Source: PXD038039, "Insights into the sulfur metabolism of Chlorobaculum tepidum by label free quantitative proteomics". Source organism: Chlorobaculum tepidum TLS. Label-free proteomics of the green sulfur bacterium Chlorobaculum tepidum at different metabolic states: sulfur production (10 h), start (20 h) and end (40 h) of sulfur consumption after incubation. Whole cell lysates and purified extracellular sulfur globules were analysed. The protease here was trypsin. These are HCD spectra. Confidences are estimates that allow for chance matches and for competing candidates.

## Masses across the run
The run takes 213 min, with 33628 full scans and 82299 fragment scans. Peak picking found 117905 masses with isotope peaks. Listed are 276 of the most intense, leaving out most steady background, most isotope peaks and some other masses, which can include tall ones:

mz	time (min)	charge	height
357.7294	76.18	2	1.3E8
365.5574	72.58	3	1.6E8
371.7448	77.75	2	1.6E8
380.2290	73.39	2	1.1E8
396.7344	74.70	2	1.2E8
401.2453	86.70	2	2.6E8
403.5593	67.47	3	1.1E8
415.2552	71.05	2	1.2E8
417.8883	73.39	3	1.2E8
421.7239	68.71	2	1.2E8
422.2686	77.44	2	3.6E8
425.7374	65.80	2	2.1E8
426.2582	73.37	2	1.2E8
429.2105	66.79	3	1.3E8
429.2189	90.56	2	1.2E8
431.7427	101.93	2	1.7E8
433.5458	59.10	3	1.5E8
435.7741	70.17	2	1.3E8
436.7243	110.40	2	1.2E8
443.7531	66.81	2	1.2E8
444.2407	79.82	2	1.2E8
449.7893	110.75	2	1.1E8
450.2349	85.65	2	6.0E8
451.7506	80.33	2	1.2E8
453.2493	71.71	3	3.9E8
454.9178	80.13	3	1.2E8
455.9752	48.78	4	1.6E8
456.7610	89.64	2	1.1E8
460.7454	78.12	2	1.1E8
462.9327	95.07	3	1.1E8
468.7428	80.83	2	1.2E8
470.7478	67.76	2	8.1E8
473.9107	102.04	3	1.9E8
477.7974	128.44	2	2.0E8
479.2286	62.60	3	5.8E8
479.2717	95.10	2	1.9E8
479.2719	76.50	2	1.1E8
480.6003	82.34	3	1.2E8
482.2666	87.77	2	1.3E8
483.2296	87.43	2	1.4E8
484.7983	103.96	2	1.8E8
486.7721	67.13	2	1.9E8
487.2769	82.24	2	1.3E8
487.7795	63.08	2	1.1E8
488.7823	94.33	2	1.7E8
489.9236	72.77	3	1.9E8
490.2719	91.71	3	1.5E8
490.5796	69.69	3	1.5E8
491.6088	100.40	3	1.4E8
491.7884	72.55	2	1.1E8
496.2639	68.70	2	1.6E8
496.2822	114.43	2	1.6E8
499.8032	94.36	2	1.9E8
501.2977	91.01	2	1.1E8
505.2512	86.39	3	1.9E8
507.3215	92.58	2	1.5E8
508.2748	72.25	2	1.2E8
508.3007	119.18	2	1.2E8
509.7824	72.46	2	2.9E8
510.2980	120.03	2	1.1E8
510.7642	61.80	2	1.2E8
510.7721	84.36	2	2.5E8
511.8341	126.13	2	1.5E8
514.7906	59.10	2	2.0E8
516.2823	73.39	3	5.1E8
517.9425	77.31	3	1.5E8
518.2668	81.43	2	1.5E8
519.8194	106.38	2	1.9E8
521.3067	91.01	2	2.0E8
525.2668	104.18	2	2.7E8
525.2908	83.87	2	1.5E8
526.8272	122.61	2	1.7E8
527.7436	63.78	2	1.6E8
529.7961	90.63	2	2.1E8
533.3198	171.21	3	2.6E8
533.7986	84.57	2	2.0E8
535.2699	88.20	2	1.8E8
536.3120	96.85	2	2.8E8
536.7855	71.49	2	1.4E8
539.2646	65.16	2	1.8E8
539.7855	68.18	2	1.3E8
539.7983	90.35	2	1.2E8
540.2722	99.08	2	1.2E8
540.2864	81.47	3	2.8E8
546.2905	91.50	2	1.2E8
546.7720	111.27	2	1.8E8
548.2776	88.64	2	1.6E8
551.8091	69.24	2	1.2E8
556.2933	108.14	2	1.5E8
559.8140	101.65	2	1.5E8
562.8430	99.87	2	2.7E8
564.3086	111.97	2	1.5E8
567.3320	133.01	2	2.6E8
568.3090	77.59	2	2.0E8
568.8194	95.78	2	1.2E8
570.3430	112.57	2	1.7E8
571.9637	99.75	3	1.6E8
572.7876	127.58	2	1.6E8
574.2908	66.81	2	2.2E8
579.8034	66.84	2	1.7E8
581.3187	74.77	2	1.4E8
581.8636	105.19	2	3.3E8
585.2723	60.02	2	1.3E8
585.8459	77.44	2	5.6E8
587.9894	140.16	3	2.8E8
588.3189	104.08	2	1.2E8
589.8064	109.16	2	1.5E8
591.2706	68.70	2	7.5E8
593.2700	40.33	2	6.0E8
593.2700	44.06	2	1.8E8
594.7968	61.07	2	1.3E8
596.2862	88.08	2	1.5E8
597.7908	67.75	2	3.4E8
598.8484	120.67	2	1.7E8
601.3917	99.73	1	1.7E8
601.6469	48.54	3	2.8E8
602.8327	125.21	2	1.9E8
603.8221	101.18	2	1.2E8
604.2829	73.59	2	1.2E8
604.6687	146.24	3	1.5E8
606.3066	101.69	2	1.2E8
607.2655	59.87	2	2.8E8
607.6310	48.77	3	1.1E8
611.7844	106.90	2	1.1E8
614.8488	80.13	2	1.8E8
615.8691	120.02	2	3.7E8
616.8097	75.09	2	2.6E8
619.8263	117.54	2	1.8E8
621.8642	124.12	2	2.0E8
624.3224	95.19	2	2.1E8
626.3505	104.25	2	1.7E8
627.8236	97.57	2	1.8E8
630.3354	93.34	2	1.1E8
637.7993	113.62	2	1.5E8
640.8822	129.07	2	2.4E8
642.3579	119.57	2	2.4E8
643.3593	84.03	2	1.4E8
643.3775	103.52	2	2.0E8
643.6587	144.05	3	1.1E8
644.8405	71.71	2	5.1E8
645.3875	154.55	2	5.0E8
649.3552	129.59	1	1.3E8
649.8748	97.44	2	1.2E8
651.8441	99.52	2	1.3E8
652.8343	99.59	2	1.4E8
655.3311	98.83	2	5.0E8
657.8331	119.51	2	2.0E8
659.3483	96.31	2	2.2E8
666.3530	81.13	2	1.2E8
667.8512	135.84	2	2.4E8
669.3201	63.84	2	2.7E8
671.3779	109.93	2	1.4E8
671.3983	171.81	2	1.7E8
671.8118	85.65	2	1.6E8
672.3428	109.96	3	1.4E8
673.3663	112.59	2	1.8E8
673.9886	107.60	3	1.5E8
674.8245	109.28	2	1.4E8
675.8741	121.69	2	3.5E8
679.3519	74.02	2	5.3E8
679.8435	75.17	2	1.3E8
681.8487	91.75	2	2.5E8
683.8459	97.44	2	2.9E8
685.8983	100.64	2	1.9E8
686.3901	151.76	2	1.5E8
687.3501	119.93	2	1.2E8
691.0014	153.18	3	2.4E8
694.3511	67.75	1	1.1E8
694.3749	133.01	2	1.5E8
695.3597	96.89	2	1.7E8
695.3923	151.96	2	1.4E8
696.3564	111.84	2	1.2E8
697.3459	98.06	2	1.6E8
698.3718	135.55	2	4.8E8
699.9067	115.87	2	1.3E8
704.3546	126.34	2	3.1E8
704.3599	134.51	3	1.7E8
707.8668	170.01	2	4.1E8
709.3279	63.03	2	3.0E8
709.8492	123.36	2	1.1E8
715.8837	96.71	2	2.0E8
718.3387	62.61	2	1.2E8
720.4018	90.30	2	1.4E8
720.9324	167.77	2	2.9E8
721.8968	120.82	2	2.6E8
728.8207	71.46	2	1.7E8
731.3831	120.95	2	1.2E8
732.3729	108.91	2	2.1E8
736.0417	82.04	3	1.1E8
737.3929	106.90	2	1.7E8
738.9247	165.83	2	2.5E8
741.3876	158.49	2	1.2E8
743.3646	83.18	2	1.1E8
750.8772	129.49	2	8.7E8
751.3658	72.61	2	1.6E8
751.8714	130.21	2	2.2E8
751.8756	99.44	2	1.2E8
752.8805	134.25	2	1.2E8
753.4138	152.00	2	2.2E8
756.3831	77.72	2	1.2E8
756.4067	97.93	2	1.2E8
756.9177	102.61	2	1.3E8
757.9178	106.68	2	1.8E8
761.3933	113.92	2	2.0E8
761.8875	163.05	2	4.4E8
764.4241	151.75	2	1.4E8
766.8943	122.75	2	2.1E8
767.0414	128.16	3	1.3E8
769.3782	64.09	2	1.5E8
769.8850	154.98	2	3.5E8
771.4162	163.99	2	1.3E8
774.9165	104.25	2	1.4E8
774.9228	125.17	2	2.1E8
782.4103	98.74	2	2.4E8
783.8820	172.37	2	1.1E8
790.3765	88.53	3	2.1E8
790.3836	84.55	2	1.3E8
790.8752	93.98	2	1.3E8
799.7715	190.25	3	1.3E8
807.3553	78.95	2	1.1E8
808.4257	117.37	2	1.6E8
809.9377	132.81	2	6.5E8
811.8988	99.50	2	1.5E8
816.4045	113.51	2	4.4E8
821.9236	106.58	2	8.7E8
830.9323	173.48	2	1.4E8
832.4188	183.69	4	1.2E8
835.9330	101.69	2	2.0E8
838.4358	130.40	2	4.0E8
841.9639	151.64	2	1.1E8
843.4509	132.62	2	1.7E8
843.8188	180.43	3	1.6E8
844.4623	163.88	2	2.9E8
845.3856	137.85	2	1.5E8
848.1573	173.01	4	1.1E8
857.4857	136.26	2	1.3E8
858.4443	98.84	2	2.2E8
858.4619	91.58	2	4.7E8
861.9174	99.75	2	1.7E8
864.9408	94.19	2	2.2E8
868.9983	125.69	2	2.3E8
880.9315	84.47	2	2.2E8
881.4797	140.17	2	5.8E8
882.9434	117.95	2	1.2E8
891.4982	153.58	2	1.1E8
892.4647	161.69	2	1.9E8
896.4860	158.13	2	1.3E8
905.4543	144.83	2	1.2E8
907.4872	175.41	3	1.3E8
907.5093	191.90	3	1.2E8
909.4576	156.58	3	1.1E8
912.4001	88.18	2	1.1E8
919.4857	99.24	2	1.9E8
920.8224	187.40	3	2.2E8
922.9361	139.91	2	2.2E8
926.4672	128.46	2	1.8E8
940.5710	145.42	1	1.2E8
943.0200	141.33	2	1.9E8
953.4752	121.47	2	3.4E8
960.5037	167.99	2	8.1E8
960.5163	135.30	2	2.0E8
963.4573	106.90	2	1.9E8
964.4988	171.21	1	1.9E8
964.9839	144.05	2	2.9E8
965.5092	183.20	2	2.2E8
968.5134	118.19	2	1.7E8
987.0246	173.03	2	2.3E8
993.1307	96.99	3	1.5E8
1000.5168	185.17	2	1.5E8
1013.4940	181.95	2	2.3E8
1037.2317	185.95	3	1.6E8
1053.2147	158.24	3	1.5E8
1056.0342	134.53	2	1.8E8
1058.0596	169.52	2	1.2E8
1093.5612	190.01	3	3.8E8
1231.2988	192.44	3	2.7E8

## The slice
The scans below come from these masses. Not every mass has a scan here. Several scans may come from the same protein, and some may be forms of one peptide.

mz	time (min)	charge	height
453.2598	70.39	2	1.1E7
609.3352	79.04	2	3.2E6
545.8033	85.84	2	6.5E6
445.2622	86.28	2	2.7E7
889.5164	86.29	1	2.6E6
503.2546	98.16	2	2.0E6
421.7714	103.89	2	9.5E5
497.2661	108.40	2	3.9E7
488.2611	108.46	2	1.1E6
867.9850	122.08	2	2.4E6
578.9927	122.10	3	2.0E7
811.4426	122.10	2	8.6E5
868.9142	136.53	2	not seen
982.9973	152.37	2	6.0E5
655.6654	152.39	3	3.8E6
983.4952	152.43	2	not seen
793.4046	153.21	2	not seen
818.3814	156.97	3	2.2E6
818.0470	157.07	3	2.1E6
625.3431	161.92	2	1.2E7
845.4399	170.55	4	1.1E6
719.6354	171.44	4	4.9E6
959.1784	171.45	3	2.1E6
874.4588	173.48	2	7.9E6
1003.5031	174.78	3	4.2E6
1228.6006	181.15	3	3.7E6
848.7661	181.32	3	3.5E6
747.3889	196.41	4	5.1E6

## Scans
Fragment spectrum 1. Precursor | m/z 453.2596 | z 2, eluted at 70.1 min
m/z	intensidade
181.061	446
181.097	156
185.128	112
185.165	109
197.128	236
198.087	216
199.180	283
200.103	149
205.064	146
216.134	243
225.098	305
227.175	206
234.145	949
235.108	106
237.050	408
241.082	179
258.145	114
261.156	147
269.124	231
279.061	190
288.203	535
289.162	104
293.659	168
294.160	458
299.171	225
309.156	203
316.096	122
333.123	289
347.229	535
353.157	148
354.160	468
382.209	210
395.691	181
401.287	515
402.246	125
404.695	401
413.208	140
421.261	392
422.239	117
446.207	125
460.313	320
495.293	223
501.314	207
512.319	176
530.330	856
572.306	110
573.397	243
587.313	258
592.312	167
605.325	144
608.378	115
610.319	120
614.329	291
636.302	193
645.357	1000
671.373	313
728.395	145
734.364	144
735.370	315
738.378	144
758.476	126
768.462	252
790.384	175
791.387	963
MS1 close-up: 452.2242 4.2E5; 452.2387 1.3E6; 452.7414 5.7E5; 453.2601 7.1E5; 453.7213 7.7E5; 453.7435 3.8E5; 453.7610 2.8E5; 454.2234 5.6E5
Fragment assignments: 205.064: b2, 216.134: y2-H2O, 234.145: y2, 269.124: b3-CH4SO, 316.096: b3-NH3, 333.123: b3, 347.229: y3, 382.209: b4-CH4SO, 421.261: precursor-CH4SO(2+), 446.207: b4, 460.313: y4, 495.293: b5-CH4SO, 573.397: y5, 608.378: b6-CH4SO, 758.476: y7
Shortlist:
* M(ox)GQLILSK | almost certain, 99%
From: 30S ribosomal protein S1 (rpsA, Q8KFN4)

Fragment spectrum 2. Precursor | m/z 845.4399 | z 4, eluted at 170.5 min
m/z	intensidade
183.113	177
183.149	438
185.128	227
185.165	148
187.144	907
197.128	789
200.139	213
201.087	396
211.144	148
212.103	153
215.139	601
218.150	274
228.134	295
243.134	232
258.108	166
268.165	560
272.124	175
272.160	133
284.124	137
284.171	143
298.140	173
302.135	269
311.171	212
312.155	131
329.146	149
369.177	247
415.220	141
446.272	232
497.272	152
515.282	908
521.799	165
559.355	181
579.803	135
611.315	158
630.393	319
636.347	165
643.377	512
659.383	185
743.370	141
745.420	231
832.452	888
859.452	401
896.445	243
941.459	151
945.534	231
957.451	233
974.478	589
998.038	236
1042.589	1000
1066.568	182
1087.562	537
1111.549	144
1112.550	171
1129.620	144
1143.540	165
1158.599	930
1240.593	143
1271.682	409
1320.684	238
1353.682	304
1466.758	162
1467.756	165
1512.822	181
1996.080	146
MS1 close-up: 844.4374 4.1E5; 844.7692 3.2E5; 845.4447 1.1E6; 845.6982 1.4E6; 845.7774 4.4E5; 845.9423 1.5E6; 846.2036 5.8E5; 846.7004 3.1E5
Fragment assignments: 215.139: a2, 228.134: int. AVG, 243.134: b2, 272.160: int. LTG, 446.272: y4, 521.799: y10(2+), 559.355: y5, 630.393: y6, 745.420: y7, 832.452: y8, 945.534: y9, 957.451: b9, 1042.589: y10, 1129.620: y11, 1143.540: b10
Shortlist:
* LEKDGADIDWILTGHAVGEQTSPISDALALSR | highly likely, 90%
From: PAS domain-containing protein (CT2071, Q8KAT4)
Likely interfering peptide: LTAEAGVLESYIHPGSQLGALIAIDTDKPAEAK/4 at m/z 845.45, with 218.150: y2, 415.220: b4, 515.282: y5, 643.377: y6, 859.452: y8, 974.478: y9, 1087.562: y10, 1158.599: y11, 1271.682: y12, 1512.822: y15

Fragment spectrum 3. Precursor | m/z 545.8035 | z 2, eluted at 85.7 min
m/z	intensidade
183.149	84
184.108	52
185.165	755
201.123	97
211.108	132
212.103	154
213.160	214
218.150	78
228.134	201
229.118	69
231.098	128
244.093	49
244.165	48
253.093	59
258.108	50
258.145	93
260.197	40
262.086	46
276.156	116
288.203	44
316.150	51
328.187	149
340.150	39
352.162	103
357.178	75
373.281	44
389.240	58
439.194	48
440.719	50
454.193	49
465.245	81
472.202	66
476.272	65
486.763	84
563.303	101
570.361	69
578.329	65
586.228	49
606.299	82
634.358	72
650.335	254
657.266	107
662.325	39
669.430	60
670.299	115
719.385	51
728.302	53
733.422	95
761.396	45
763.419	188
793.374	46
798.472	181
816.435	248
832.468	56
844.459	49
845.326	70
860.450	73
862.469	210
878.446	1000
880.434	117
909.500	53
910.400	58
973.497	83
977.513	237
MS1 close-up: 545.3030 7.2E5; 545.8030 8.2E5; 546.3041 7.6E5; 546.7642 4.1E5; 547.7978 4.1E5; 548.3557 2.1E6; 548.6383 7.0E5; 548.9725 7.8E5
Fragment assignments: 185.165: a2, 201.123: int. LS, 213.160: b2, 229.118: int. DL, 258.145: y2-H2O, 276.156: y2, 316.150: int. DLS, 328.187: b3, 389.240: y3, 476.272: y4, 563.303: y5, 650.335: y6, 763.419: y7, 878.446: y8, 977.513: y9
Shortlist:
* IVDLSSSIEK | almost certain, 99%
From: PAS domain-containing protein (CT2071, Q8KAT4)
Likely interfering peptide: VQEVNM(ox)LLK/2 at m/z 545.30, with 228.134: b2, 260.197: y2, 357.178: b3, 373.281: y3, 634.358: y5, 733.422: y6, 862.469: y7

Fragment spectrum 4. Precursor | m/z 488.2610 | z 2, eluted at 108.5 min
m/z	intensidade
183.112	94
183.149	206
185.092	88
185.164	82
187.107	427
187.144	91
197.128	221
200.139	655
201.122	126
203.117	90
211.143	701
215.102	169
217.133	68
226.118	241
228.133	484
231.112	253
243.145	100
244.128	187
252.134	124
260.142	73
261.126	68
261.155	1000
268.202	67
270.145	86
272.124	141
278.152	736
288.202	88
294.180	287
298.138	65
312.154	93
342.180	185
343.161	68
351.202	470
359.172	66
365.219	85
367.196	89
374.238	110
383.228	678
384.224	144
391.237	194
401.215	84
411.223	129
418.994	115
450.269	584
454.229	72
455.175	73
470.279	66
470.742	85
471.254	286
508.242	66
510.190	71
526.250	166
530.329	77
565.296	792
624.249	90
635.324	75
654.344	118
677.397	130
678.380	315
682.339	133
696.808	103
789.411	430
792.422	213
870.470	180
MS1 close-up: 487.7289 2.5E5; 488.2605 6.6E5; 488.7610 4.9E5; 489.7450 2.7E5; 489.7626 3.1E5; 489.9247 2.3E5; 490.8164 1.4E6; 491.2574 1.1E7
Fragment assignments: 187.107: a2, 215.102: b2, 270.145: a3, 272.124: int. DVG, 294.180: y2, 298.138: b3, 312.154: int. T(-h2o)ID, 351.202: y3, 383.228: a4, 411.223: b4, 450.269: y4, 508.242: b5-H2O, 526.250: b5, 565.296: y5, 654.344: a7, 678.380: y6, 682.339: b7
Shortlist:
* DVT(-h2o)IDVGFK | highly likely, 85%
* something unlisted | less likely, 15%
From: 30S ribosomal protein S1 (rpsA, Q8KFN4)

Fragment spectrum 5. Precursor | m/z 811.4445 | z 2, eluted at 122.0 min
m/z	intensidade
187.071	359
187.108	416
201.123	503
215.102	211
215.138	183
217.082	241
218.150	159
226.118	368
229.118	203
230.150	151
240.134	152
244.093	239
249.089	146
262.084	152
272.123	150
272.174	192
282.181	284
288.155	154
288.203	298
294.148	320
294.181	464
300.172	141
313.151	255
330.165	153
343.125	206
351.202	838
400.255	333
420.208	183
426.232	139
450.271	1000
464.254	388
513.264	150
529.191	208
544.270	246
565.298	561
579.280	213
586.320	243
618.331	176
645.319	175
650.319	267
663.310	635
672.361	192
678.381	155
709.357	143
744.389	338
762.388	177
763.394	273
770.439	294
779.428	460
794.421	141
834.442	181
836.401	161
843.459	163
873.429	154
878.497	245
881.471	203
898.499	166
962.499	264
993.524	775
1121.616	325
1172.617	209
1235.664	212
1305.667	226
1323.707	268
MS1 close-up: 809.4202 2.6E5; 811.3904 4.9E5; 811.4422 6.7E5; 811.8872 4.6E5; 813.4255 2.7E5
Compared with scan 4, this peptide measures about 646.37 Da heavier. Shared peaks include scan 4's y2, y3, y4, y5 and y6. Moved by the same mass: that scan's b5 to 1172.617 (b11 here).
Fragment assignments: 187.108: b2, 272.123: int. DVG, 282.181: b3-H2O, 288.155: int. SIS, 294.181: y2, 330.165: int. TID, 351.202: y3, 450.271: y4, 565.298: y5, 618.331: y11(2+), 678.381: y6, 744.389: b7, 779.428: y7, 843.459: b8, 878.497: y8, 993.524: y9, 1121.616: y10, 1172.617: b11, 1235.664: y11, 1305.667: y12-NH3
Shortlist:
* VSISNKDVTIDVGFK | almost certain, 99%
From: 30S ribosomal protein S1 (rpsA, Q8KFN4)

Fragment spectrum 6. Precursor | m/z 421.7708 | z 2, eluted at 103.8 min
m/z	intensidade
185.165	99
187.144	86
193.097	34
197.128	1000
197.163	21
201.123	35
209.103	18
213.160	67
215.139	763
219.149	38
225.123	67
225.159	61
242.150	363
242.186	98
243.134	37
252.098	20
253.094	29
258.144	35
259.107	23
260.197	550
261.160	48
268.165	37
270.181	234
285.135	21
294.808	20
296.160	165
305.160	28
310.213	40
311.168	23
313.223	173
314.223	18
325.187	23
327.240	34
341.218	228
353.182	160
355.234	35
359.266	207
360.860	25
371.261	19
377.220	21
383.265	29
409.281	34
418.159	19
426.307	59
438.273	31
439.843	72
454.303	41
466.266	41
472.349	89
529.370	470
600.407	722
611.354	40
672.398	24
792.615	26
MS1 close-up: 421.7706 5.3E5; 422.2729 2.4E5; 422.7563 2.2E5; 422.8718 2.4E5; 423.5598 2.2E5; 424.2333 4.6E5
Fragment assignments: 185.165: int. LV-CO, 213.160: int. LV, 215.139: a2, 225.123: b2-H2O, 242.150: int. IAG, 242.186: y2-H2O, 243.134: b2, 260.197: y2, 270.181: int. GLV, 296.160: b3-H2O, 341.218: int. AGLV, 353.182: b4-H2O, 355.234: int. IAGL, 359.266: y3, 383.265: int. GLVL, 466.266: b5-H2O, 472.349: y4, 529.370: y5, 600.407: y6
Shortlist:
* EIAGLVLK | almost certain, 99%
From: Glycosyl transferase (CT0317, Q8KFK9)

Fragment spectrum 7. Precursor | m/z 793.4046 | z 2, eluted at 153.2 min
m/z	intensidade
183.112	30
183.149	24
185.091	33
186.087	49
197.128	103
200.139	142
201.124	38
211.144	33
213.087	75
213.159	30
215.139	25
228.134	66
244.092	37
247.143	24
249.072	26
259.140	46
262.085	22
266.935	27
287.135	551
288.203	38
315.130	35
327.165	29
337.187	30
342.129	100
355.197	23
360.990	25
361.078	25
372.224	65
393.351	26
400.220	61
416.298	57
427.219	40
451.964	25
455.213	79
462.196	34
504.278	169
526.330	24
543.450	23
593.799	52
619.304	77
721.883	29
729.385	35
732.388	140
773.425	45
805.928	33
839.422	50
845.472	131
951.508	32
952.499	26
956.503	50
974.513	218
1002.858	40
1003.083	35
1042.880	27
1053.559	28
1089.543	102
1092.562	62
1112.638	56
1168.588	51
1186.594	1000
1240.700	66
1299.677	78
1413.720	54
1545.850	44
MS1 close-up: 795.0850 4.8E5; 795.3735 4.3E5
Fragment assignments: 183.149: int. LP-CO, 185.091: int. PD-CO, 186.087: int. AN, 197.128: int. LT-H2O, 200.139: int. NL-CO, 211.144: int. LP, 213.087: int. PD, 215.139: int. LT, 228.134: int. NL, 259.140: a3, 287.135: b3, 342.129: int. PDE, 372.224: a4, 400.220: b4, 455.213: int. LPDE, 504.278: y4, 593.799: y10(2+), 619.304: y5, 732.388: y6, 845.472: y7, 956.503: y8-H2O, 974.513: y8, 1089.543: y9, 1168.588: y10-H2O, 1186.594: y10, 1299.677: y11, 1413.720: y12
Shortlist:
* TANLPDEIIDRLTD | almost certain, 99%
From: Glycosyl transferase (CT0317, Q8KFK9)

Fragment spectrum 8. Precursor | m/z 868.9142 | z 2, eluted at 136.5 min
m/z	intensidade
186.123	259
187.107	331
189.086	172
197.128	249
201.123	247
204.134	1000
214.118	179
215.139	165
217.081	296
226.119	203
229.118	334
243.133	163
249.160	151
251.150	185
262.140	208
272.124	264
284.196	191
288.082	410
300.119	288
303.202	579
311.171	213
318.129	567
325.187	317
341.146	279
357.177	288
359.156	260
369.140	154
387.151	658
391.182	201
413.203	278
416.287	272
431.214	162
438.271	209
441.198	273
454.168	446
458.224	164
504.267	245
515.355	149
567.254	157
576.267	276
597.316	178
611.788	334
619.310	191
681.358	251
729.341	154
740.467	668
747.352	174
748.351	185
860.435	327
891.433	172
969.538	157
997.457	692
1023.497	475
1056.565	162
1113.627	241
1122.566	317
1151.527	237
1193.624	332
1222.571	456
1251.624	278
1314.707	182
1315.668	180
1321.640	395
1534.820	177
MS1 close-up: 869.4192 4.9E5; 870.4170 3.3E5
Fragment assignments: 262.140: y2, 272.124: b3, 359.156: a4, 369.140: b4-H2O, 387.151: b4, 391.182: y3, 504.267: y4, 729.341: y6-H2O, 747.352: y6, 860.435: y7, 1023.497: y8, 1122.566: y9
Shortlist:
* VGDDVEVYLENIEDK | almost certain, 99%
From: 30S ribosomal protein S1 (rpsA, Q8KFN4)

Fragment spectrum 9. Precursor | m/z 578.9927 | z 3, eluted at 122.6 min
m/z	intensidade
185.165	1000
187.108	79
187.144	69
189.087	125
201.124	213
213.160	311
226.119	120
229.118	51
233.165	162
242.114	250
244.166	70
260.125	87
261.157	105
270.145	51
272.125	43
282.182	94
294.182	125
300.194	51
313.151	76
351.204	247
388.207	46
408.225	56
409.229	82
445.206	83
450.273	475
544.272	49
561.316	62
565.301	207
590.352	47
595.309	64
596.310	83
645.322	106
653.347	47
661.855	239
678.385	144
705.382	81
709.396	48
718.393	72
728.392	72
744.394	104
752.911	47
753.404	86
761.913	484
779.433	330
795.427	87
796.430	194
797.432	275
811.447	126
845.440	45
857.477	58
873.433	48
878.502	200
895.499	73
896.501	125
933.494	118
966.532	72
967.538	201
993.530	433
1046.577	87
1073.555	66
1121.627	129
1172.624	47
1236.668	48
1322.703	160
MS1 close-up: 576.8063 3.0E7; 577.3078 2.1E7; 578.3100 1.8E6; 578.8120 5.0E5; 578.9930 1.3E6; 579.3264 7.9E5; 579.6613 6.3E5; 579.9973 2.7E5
Relative to scan 5, this peptide measures about 113.08 Da heavier. The two peak together, so the shorter may have broken off the longer in the ion source. The peaks in common include scan 5's y3, y4, y5, y6, y7, y8, y9 and y10. Moved by the same mass: scan 5's b2 to 300.194 (b3 here), b7 to 857.477 (b8 here).
Fragment assignments: 185.165: a2, 187.108: int. VS, 201.124: int. SI, 213.160: b2, 229.118: int. ID, 272.125: int. DVG, 282.182: b3-H2O, 294.182: y2, 300.194: b3, 351.204: y3, 445.206: int. SNKD, 450.273: y4, 561.316: y10(2+), 565.301: y5, 653.347: y12-NH3(2+), 661.855: y12(2+), 678.385: y6, 709.396: y13-H2O(2+), 718.393: y13(2+), 752.911: y14-H2O(2+), 753.404: y14-NH3(2+), 761.913: y14(2+), 779.433: y7, 811.447: y15(2+), 857.477: b8, 878.502: y8, 993.530: y9, 1121.627: y10, 1322.703: y12
Shortlist:
* IVSISNKDVTIDVGFK | almost certain, 99%
From: 30S ribosomal protein S1 (rpsA, Q8KFN4)

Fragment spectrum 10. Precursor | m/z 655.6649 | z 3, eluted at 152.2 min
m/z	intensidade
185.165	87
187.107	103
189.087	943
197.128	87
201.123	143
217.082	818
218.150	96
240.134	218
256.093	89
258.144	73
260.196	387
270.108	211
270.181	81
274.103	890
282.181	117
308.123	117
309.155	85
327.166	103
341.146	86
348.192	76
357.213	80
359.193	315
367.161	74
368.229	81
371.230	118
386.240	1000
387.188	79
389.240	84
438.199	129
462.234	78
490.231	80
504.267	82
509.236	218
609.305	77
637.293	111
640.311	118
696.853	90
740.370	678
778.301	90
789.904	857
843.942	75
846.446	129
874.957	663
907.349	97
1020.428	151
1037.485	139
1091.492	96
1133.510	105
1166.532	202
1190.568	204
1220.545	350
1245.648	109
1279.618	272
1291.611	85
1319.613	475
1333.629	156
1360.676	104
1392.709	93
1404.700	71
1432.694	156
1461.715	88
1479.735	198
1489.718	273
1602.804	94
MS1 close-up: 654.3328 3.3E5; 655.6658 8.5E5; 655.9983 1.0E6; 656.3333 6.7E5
Fragment assignments: 187.107: int. VS, 189.087: a2, 201.123: int. SL, 217.082: b2, 256.093: b3-H2O, 260.196: y2, 270.181: int. GIV, 274.103: b3, 357.213: int. GIVS, 359.193: a4, 371.230: y3-H2O, 387.188: b4, 389.240: y3, 504.267: y4, 640.311: y10(2+), 696.853: y11(2+), 740.370: y12(2+), 789.904: y13(2+), 846.446: y14(2+), 874.957: y15(2+), 1037.485: y8, 1166.532: y9, 1279.618: y10, 1392.709: y11, 1461.715: b13, 1479.735: y12
Shortlist:
* SEGIVSLLEFRDDDEIK | almost certain, 99%
From: 30S ribosomal protein S1 (rpsA, Q8KFN4)

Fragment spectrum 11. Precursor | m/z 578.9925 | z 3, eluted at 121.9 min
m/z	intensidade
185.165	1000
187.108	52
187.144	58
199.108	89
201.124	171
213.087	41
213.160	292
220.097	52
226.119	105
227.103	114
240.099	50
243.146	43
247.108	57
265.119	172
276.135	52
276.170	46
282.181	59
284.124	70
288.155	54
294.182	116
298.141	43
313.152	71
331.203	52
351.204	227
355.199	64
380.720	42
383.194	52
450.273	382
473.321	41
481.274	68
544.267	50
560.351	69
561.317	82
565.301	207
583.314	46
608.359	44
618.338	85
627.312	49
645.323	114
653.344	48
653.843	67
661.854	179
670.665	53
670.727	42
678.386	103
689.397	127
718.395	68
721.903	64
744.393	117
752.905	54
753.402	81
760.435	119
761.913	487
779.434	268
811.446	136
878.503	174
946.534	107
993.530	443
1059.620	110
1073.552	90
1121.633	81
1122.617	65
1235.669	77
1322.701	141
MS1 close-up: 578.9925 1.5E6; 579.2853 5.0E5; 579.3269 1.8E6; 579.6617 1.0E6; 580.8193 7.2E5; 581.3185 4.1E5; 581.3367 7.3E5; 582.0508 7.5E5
The same precursor as scan 9. Recurring here: that scan's y9, y10, y10(2+), y12, y12(2+), y13(2+), y14(2+) and y15(2+).
Fragment assignments: 185.165: a2, 187.108: int. VS, 201.124: int. SI, 213.160: b2, 243.146: int. NK, 276.170: y2-H2O, 282.181: b3-H2O, 288.155: int. SIS, 294.182: y2, 351.204: y3, 450.273: y4, 561.317: y10(2+), 565.301: y5, 618.338: y11(2+), 653.344: y12-NH3(2+), 653.843: y12-NH3(2+)+i, 661.854: y12(2+), 678.386: y6, 718.395: y13(2+), 752.905: y14-H2O(2+), 753.402: y14-NH3(2+), 761.913: y14(2+), 779.434: y7, 811.446: y15(2+), 878.503: y8, 993.530: y9, 1121.633: y10, 1235.669: y11, 1322.701: y12
Shortlist:
* IVSISNKDVTIDVGFK | almost certain, 99%
From: 30S ribosomal protein S1 (rpsA, Q8KFN4)

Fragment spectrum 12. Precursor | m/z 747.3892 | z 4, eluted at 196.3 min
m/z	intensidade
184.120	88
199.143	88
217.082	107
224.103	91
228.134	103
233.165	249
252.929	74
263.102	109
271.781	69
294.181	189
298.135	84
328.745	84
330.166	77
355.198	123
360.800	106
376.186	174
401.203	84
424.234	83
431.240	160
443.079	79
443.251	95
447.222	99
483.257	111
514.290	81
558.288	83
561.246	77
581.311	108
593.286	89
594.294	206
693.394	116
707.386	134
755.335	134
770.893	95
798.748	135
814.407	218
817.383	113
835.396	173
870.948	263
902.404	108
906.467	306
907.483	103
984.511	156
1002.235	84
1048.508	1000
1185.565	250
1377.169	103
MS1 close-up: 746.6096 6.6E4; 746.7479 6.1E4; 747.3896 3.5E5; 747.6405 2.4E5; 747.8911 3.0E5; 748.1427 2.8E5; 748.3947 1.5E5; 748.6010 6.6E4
Fragment assignments: 217.082: int. SE, 228.134: int. AGV, 233.165: a2, 263.102: int. DF, 294.181: y2, 330.166: int. LSE, 355.198: int. PGSL, 376.186: b3, 401.203: int. ALSE, 431.240: y3, 443.251: int. LSEI, 447.222: int. LDFA, 483.257: int. PGSLAG, 593.286: y9(2+), 594.294: b5, 707.386: y5, 755.335: int. PEDYLH, 770.893: y12(2+), 814.407: y13(2+), 817.383: b8-H2O, 835.396: b8, 870.948: y14(2+), 906.467: y15(2+), 984.511: y17(2+), 1048.508: y8, 1185.565: y9
Shortlist:
* FLDFAPGSLAGVALSEILHPEDYLHFK | almost certain, 98%
From: PAS domain-containing protein (CT2071, Q8KAT4)

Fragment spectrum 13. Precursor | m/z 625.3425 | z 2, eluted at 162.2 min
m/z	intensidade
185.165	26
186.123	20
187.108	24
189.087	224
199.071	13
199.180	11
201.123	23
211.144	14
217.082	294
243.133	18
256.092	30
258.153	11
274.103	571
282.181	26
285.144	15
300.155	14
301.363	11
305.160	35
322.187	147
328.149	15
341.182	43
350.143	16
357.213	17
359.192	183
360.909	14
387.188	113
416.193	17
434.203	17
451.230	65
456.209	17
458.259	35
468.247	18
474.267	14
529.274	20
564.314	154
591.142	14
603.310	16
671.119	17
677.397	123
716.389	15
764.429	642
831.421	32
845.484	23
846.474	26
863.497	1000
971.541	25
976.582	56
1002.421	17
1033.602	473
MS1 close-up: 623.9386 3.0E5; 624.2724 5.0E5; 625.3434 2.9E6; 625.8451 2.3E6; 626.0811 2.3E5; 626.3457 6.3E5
Relative to scan 10, the neutral mass is about 715.30 Da lighter. The peaks in common include scan 10's b2, b3 and b4. Moved by the same mass: scan 10's y8 to 322.187 (y2 here), y9 to 451.230 (y3 here), y10 to 564.314 (y4 here), y11 to 677.397 (y5 here), y12 to 764.429 (y6 here).
Fragment assignments: 187.108: int. VS, 189.087: a2, 199.071: b2-H2O, 201.123: int. SL, 217.082: b2, 243.133: int. LE, 256.092: b3-H2O, 274.103: b3, 300.155: int. EGI, 305.160: y2-NH3, 322.187: y2, 357.213: int. GIVS, 359.192: a4, 387.188: b4, 434.203: y3-NH3, 451.230: y3, 468.247: b5-H2O, 564.314: y4, 677.397: y5, 764.429: y6, 845.484: y7-H2O, 846.474: y7-NH3, 863.497: y7, 976.582: y8, 1033.602: y9
Shortlist:
* SEGIVSLLEFR | almost certain, 99%
From: 30S ribosomal protein S1 (rpsA, Q8KFN4)

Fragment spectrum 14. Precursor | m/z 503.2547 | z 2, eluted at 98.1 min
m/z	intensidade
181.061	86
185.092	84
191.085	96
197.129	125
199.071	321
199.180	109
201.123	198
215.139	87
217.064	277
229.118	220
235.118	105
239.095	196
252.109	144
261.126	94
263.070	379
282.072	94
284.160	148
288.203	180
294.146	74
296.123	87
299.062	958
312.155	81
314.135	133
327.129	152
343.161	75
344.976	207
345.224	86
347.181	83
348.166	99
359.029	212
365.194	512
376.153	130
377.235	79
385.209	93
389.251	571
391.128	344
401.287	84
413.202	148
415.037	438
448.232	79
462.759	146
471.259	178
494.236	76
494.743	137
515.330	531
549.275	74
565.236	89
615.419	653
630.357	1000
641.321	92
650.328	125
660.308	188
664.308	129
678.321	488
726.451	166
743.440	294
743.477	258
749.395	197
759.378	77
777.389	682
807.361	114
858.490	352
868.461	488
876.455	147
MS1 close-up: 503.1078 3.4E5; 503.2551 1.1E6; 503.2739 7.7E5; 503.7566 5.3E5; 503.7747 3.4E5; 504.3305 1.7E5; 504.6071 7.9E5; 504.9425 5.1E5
Fragment assignments: 199.071: b2-CH4SO, 263.070: b2, 288.203: y2, 312.155: b3-CH4SO, 376.153: b3, 401.287: y3, 471.259: precursor-CH4SO(2+), 494.743: precursor-NH3(2+), 515.330: y4, 630.357: y5, 743.440: y6
Shortlist:
* M(ox)DIDNLLR | almost certain, 99%
From: PAS domain-containing protein (CT2071, Q8KAT4)
Likely interfering peptide: M(ox)DQLITLR/2 at m/z 503.27, with 389.251: y3, 391.128: b3, 615.419: y5, 743.477: y6

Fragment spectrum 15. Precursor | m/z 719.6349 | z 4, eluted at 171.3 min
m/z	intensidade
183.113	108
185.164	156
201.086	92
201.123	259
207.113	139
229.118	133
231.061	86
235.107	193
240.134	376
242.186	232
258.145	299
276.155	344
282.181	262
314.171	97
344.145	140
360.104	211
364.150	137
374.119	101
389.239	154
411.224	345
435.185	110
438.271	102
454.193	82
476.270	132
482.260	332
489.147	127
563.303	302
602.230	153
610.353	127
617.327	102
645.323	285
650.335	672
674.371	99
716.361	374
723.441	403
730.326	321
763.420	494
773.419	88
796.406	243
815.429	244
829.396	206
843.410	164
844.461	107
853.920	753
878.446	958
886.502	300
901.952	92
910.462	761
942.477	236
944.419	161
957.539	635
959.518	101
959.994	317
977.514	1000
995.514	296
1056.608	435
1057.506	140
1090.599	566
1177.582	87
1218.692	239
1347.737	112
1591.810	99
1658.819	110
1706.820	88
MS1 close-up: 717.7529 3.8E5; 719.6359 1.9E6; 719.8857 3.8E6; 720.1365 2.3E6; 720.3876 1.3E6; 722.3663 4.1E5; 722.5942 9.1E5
Relative to scan 3, this peptide measures about 1784.92 Da heavier. Recurring here: scan 3's y2, y3, y4, y5, y6, y7, y8 and y9.
Fragment assignments: 183.113: int. LS-H2O, 201.086: int. EA, 201.123: int. LS, 207.113: int. AY-CO, 229.118: int. LD, 231.061: int. DD, 235.107: int. AY, 242.186: b2, 258.145: y2-H2O, 276.155: y2, 282.181: int. PAI, 314.171: int. AIE, 344.145: int. LDD, 360.104: int. DDE, 364.150: int. EAY, 374.119: int. DEE, 389.239: y3, 411.224: int. PAIE, 435.185: int. EAYA, 476.270: y4, 482.260: int. PAIEA, 489.147: int. DDEE, 563.303: y5, 645.323: int. PAIEAY, 650.335: y6, 674.371: y12(2+), 723.441: b7, 763.420: y7, 796.406: y14(2+), 853.920: y15(2+), 878.446: y8, 886.502: b8, 901.952: y16-NH3(2+), 910.462: y16(2+), 957.539: b9, 959.994: y17(2+), 977.514: y9, 995.514: y18(2+), 1056.608: b10, 1090.599: y10, 1218.692: y11, 1347.737: y12, 1591.810: y14, 1706.820: y15
Shortlist:
* LKPAIEAYAVLDDEEKIVDLSSSIEK | almost certain, 99%
From: PAS domain-containing protein (CT2071, Q8KAT4)

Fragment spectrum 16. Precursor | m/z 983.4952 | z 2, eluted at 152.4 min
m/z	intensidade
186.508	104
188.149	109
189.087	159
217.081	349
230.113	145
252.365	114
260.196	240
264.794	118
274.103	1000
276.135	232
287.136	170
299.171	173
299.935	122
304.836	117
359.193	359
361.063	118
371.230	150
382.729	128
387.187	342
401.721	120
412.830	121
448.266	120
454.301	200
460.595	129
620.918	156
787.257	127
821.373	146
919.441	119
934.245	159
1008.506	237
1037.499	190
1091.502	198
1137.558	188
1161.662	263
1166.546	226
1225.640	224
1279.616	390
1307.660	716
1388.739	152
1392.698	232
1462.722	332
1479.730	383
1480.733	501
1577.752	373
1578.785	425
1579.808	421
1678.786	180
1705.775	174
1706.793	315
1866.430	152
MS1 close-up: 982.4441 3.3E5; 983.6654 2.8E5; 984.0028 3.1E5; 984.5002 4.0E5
Fragment assignments: 189.087: a2, 217.081: b2, 260.196: y2, 274.103: b3, 359.193: a4, 371.230: y3-H2O, 387.187: b4, 1279.616: y10, 1392.698: y11, 1479.730: y12, 1480.733: y12+i, 1578.785: y13, 1705.775: b15, 1706.793: b15+i
Shortlist:
* SEGIVSLLEFRDDDEIK with an M+1 precursor | almost certain, 99%
From: 30S ribosomal protein S1 (rpsA, Q8KFN4)

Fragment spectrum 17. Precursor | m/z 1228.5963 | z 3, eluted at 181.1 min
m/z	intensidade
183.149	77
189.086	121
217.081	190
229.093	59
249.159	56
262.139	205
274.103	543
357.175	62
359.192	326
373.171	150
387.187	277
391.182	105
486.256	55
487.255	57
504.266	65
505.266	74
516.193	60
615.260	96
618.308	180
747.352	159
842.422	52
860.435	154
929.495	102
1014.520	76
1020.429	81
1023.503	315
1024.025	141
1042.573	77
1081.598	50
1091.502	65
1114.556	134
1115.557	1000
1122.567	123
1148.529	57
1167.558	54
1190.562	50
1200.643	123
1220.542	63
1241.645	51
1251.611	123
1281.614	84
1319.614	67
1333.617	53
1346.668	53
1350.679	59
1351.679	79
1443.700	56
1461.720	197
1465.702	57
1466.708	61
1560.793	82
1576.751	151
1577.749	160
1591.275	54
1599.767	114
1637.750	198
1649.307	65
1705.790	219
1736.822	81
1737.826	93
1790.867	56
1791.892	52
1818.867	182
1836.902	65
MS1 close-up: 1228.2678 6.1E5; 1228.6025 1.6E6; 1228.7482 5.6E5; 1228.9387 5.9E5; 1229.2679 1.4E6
Fragment assignments: none
Shortlist: no reliable match

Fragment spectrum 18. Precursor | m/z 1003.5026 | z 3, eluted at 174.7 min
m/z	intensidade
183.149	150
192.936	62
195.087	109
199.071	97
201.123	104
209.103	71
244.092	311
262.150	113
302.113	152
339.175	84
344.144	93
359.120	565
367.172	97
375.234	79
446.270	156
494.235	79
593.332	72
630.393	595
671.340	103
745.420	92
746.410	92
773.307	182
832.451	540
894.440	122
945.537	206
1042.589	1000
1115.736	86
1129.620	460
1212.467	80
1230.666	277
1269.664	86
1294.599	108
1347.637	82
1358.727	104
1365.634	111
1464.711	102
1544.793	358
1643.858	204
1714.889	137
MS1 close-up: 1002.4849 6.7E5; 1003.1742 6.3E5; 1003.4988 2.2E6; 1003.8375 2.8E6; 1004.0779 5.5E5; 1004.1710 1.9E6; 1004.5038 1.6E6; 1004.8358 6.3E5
Against scan 2, the neutral mass is about 370.24 Da lighter. Shared peaks include scan 2's y4, y6, y7, y8, y9, y10 and y11. Moved by the same mass: that scan's b10 to 773.307 (b7 here).
Fragment assignments: 195.087: int. GH, 201.123: int. IS, 209.103: int. HA, 244.092: b3, 262.150: y2, 302.113: int. DW, 344.144: int. DID, 359.120: b4, 367.172: int. TGHA, 375.234: y3, 446.270: y4, 630.393: y6, 745.420: y7, 773.307: b7, 832.451: y8, 945.537: y9, 1042.589: y10, 1129.620: y11, 1230.666: y12, 1294.599: b12, 1347.637: b13-H2O, 1358.727: y13, 1365.634: b13, 1464.711: b14, 1544.793: y15, 1643.858: y16, 1714.889: y17
Shortlist:
* DGADIDWILTGHAVGEQTSPISDALALSR | almost certain, 99%
From: PAS domain-containing protein (CT2071, Q8KAT4)

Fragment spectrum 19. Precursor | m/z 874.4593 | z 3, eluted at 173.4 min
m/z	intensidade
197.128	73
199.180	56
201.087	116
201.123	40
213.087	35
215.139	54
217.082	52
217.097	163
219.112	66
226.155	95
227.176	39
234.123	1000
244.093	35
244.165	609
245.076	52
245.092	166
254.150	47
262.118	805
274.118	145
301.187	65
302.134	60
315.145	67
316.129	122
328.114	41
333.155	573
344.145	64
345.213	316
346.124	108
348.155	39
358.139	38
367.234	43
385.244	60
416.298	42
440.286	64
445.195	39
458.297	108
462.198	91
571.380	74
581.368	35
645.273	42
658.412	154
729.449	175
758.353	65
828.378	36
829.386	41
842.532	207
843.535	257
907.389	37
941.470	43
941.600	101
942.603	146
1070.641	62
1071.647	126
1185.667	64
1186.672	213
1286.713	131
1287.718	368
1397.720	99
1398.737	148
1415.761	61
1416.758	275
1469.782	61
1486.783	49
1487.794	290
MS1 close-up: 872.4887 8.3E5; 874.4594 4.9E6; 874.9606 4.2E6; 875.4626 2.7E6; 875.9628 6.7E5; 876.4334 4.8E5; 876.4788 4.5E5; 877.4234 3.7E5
Fragment assignments: none
Shortlist: no reliable match
Seems to contain ions of: NFAETDEVLASILTPK/2 at m/z 874.46, with 244.165: y2, 262.118: b2, 333.155: b3, 345.213: y3, 458.297: y4, 462.198: b4, 571.380: y5, 658.412: y6, 729.449: y7, 842.532: y8, 941.600: y9, 1070.641: y10, 1185.667: y11, 1286.713: y12, 1415.761: y13

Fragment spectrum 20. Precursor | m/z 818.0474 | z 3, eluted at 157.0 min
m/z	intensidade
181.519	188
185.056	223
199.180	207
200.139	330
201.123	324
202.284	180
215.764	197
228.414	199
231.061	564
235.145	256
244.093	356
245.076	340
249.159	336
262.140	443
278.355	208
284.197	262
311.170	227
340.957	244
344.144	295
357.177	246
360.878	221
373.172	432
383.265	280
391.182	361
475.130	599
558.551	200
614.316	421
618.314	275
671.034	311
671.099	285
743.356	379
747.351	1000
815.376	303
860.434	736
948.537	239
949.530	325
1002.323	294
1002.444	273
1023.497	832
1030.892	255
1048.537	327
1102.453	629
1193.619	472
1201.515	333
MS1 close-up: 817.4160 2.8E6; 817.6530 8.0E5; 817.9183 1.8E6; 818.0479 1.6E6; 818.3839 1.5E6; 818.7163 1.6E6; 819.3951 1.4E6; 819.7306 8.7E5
Against scan 8, the neutral mass is about 715.31 Da heavier. Recurring here: that scan's y2, y3, y6, y7 and y8. Shifted by that mass: scan 8's b4 to 1102.453 (b10 here).
Fragment assignments: 231.061: b2, 244.093: int. EN, 245.076: int. DE, 262.140: y2, 344.144: int. DVE, 357.177: int. LEN, 373.172: y3-H2O, 391.182: y3, 475.130: b4, 618.314: y5, 747.351: y6, 815.376: b7, 860.434: y7, 1023.497: y8, 1102.453: b10, 1201.515: b11
Shortlist:
* DDDEIKVGDDVEVYLENIEDK | almost certain, 99%
From: 30S ribosomal protein S1 (rpsA, Q8KFN4)

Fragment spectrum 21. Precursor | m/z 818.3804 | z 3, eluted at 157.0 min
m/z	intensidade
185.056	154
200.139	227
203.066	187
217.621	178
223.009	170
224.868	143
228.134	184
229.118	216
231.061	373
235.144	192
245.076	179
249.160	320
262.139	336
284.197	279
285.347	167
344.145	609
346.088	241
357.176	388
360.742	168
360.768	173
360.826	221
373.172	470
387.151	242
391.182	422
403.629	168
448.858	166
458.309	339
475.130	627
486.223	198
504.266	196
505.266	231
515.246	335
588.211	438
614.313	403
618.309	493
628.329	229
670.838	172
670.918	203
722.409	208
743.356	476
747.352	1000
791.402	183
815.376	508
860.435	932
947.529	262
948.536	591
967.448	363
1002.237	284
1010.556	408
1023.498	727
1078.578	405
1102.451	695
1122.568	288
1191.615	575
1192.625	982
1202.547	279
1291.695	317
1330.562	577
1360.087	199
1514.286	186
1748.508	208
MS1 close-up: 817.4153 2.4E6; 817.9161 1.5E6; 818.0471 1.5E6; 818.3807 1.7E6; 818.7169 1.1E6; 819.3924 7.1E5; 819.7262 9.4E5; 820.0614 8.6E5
Fragment assignments: 200.139: int. NI-CO, 203.066: a2, 228.134: int. NI, 229.118: int. VE, 231.061: b2, 245.076: int. DE, 262.139: y2, 344.145: int. DVE, 346.088: b3, 357.176: int. LEN, 373.172: y3-H2O, 387.151: int. VGDD, 391.182: y3, 475.130: b4, 486.223: int. ENIE, 504.266: y4, 505.266: int. EVYL, 588.211: b5, 618.309: y5, 747.352: y6, 815.376: b7, 860.435: y7, 1023.498: y8, 1102.451: b10, 1122.568: y9, 1330.562: b12
Shortlist:
* DDDEIKVGDDVEVYLENIEDK with an M+1 precursor | almost certain, 99%
From: 30S ribosomal protein S1 (rpsA, Q8KFN4)

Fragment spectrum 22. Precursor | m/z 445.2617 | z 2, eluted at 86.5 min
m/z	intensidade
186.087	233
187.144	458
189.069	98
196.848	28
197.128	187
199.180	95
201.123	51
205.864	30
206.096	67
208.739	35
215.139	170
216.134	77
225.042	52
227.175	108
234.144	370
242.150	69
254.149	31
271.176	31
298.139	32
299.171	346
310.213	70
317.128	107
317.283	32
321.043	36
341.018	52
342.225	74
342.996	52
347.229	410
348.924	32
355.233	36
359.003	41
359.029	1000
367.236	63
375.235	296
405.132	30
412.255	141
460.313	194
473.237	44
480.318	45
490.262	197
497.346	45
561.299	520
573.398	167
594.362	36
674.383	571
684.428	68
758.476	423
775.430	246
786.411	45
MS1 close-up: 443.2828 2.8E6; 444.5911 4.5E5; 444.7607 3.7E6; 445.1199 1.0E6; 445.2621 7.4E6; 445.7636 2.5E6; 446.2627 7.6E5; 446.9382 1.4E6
Relative to scan 1, the neutral mass is about 16.00 Da lighter. Recurring here: scan 1's y2, y3, y4, y5 and y7. Shifted by that mass: that scan's b2 to 189.069, b3 to 317.128.
Fragment assignments: 189.069: b2, 216.134: y2-H2O, 234.144: y2, 299.171: int. GQL, 317.128: b3, 342.225: y6-H2O(2+), 347.229: y3, 355.233: int. QLI, 412.255: int. GQLI, 460.313: y4, 573.398: y5, 684.428: y6-NH3, 758.476: y7
Shortlist:
* MGQLILSK | almost certain, 99%
From: 30S ribosomal protein S1 (rpsA, Q8KFN4)
Likely interfering peptide: LTIADSIR/2 at m/z 444.76, with 215.139: b2, 375.235: y3, 490.262: y4, 561.299: y5, 674.383: y6, 775.430: y7

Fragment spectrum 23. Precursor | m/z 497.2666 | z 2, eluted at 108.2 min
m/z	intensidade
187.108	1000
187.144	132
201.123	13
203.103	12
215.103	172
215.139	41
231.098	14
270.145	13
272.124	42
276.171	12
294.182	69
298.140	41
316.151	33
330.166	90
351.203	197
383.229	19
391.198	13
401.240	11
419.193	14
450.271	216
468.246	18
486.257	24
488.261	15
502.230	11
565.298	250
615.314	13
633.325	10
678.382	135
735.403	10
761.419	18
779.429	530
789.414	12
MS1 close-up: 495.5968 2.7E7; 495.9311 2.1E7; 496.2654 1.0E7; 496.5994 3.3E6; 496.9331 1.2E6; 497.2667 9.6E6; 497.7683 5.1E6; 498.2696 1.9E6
Against scan 4, the neutral mass is about 18.01 Da heavier. Shared peaks include scan 4's b2, y2, y3, y4, y5 and y6. Shifted by that mass: scan 4's b3 to 316.151.
Fragment assignments: 187.108: a2, 187.144: int. TI-CO, 201.123: int. VT, 215.103: b2, 215.139: int. TI, 272.124: int. DVG, 276.171: y2-H2O, 294.182: y2, 298.140: b3-H2O, 316.151: b3, 330.166: int. TID, 351.203: y3, 419.193: int. DVGF, 450.271: y4, 488.261: precursor-H2O(2+), 565.298: y5, 678.382: y6, 761.419: y7-H2O, 779.429: y7
Shortlist:
* DVTIDVGFK | almost certain, 99%
From: 30S ribosomal protein S1 (rpsA, Q8KFN4)

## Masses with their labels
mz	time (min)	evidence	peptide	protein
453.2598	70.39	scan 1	M(ox)GQLILSK	rpsA
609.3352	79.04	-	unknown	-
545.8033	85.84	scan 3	IVDLSSSIEK	PAS domain-containing protein (Q8KAT4)
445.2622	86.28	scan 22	MGQLILSK	rpsA
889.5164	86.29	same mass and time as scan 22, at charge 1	MGQLILSK	rpsA
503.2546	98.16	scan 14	M(ox)DIDNLLR	PAS domain-containing protein (Q8KAT4)
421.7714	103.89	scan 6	EIAGLVLK	Glycosyl transferase (Q8KFK9)
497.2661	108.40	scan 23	DVTIDVGFK	rpsA
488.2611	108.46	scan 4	DVT(-h2o)IDVGFK	rpsA
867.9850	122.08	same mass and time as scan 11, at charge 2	IVSISNKDVTIDVGFK	rpsA
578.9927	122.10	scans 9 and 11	IVSISNKDVTIDVGFK	rpsA
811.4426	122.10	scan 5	VSISNKDVTIDVGFK	rpsA
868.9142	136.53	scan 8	VGDDVEVYLENIEDK	rpsA
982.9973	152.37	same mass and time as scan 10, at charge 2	SEGIVSLLEFRDDDEIK	rpsA
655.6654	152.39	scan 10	SEGIVSLLEFRDDDEIK	rpsA
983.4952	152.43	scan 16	SEGIVSLLEFRDDDEIK with an M+1 precursor	rpsA
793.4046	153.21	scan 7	TANLPDEIIDRLTD	Glycosyl transferase (Q8KFK9)
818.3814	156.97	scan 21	DDDEIKVGDDVEVYLENIEDK with an M+1 precursor	rpsA
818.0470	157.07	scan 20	DDDEIKVGDDVEVYLENIEDK	rpsA
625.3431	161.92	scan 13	SEGIVSLLEFR	rpsA
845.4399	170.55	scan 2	LEKDGADIDWILTGHAVGEQTSPISDALALSR	PAS domain-containing protein (Q8KAT4)
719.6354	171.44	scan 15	LKPAIEAYAVLDDEEKIVDLSSSIEK	PAS domain-containing protein (Q8KAT4)
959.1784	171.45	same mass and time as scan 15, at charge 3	LKPAIEAYAVLDDEEKIVDLSSSIEK	PAS domain-containing protein (Q8KAT4)
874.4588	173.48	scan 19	unknown	-
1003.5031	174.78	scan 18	DGADIDWILTGHAVGEQTSPISDALALSR	PAS domain-containing protein (Q8KAT4)
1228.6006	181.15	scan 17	unknown	-
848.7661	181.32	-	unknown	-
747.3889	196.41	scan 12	FLDFAPGSLAGVALSEILHPEDYLHFK	PAS domain-containing protein (Q8KAT4)

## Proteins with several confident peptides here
- Scans 1, 4, 5, 8, 9, 10, 11, 13, 16, 20, 21, 22 and 23: 8 peptides of 30S ribosomal protein S1 (rpsA, Q8KFN4). These scans cover residues 22-77 of its 550 residues.
- Scans 2, 3, 12, 14, 15 and 18: 6 peptides of PAS domain-containing protein (CT2071, Q8KAT4). These scans cover residues 59-90, 93-100 and 113-165 of its 223 residues.
- Scans 6 and 7: 2 peptides of Glycosyl transferase (CT0317, Q8KFK9). These scans cover residues 110-117 and 315-328 of its 328 residues.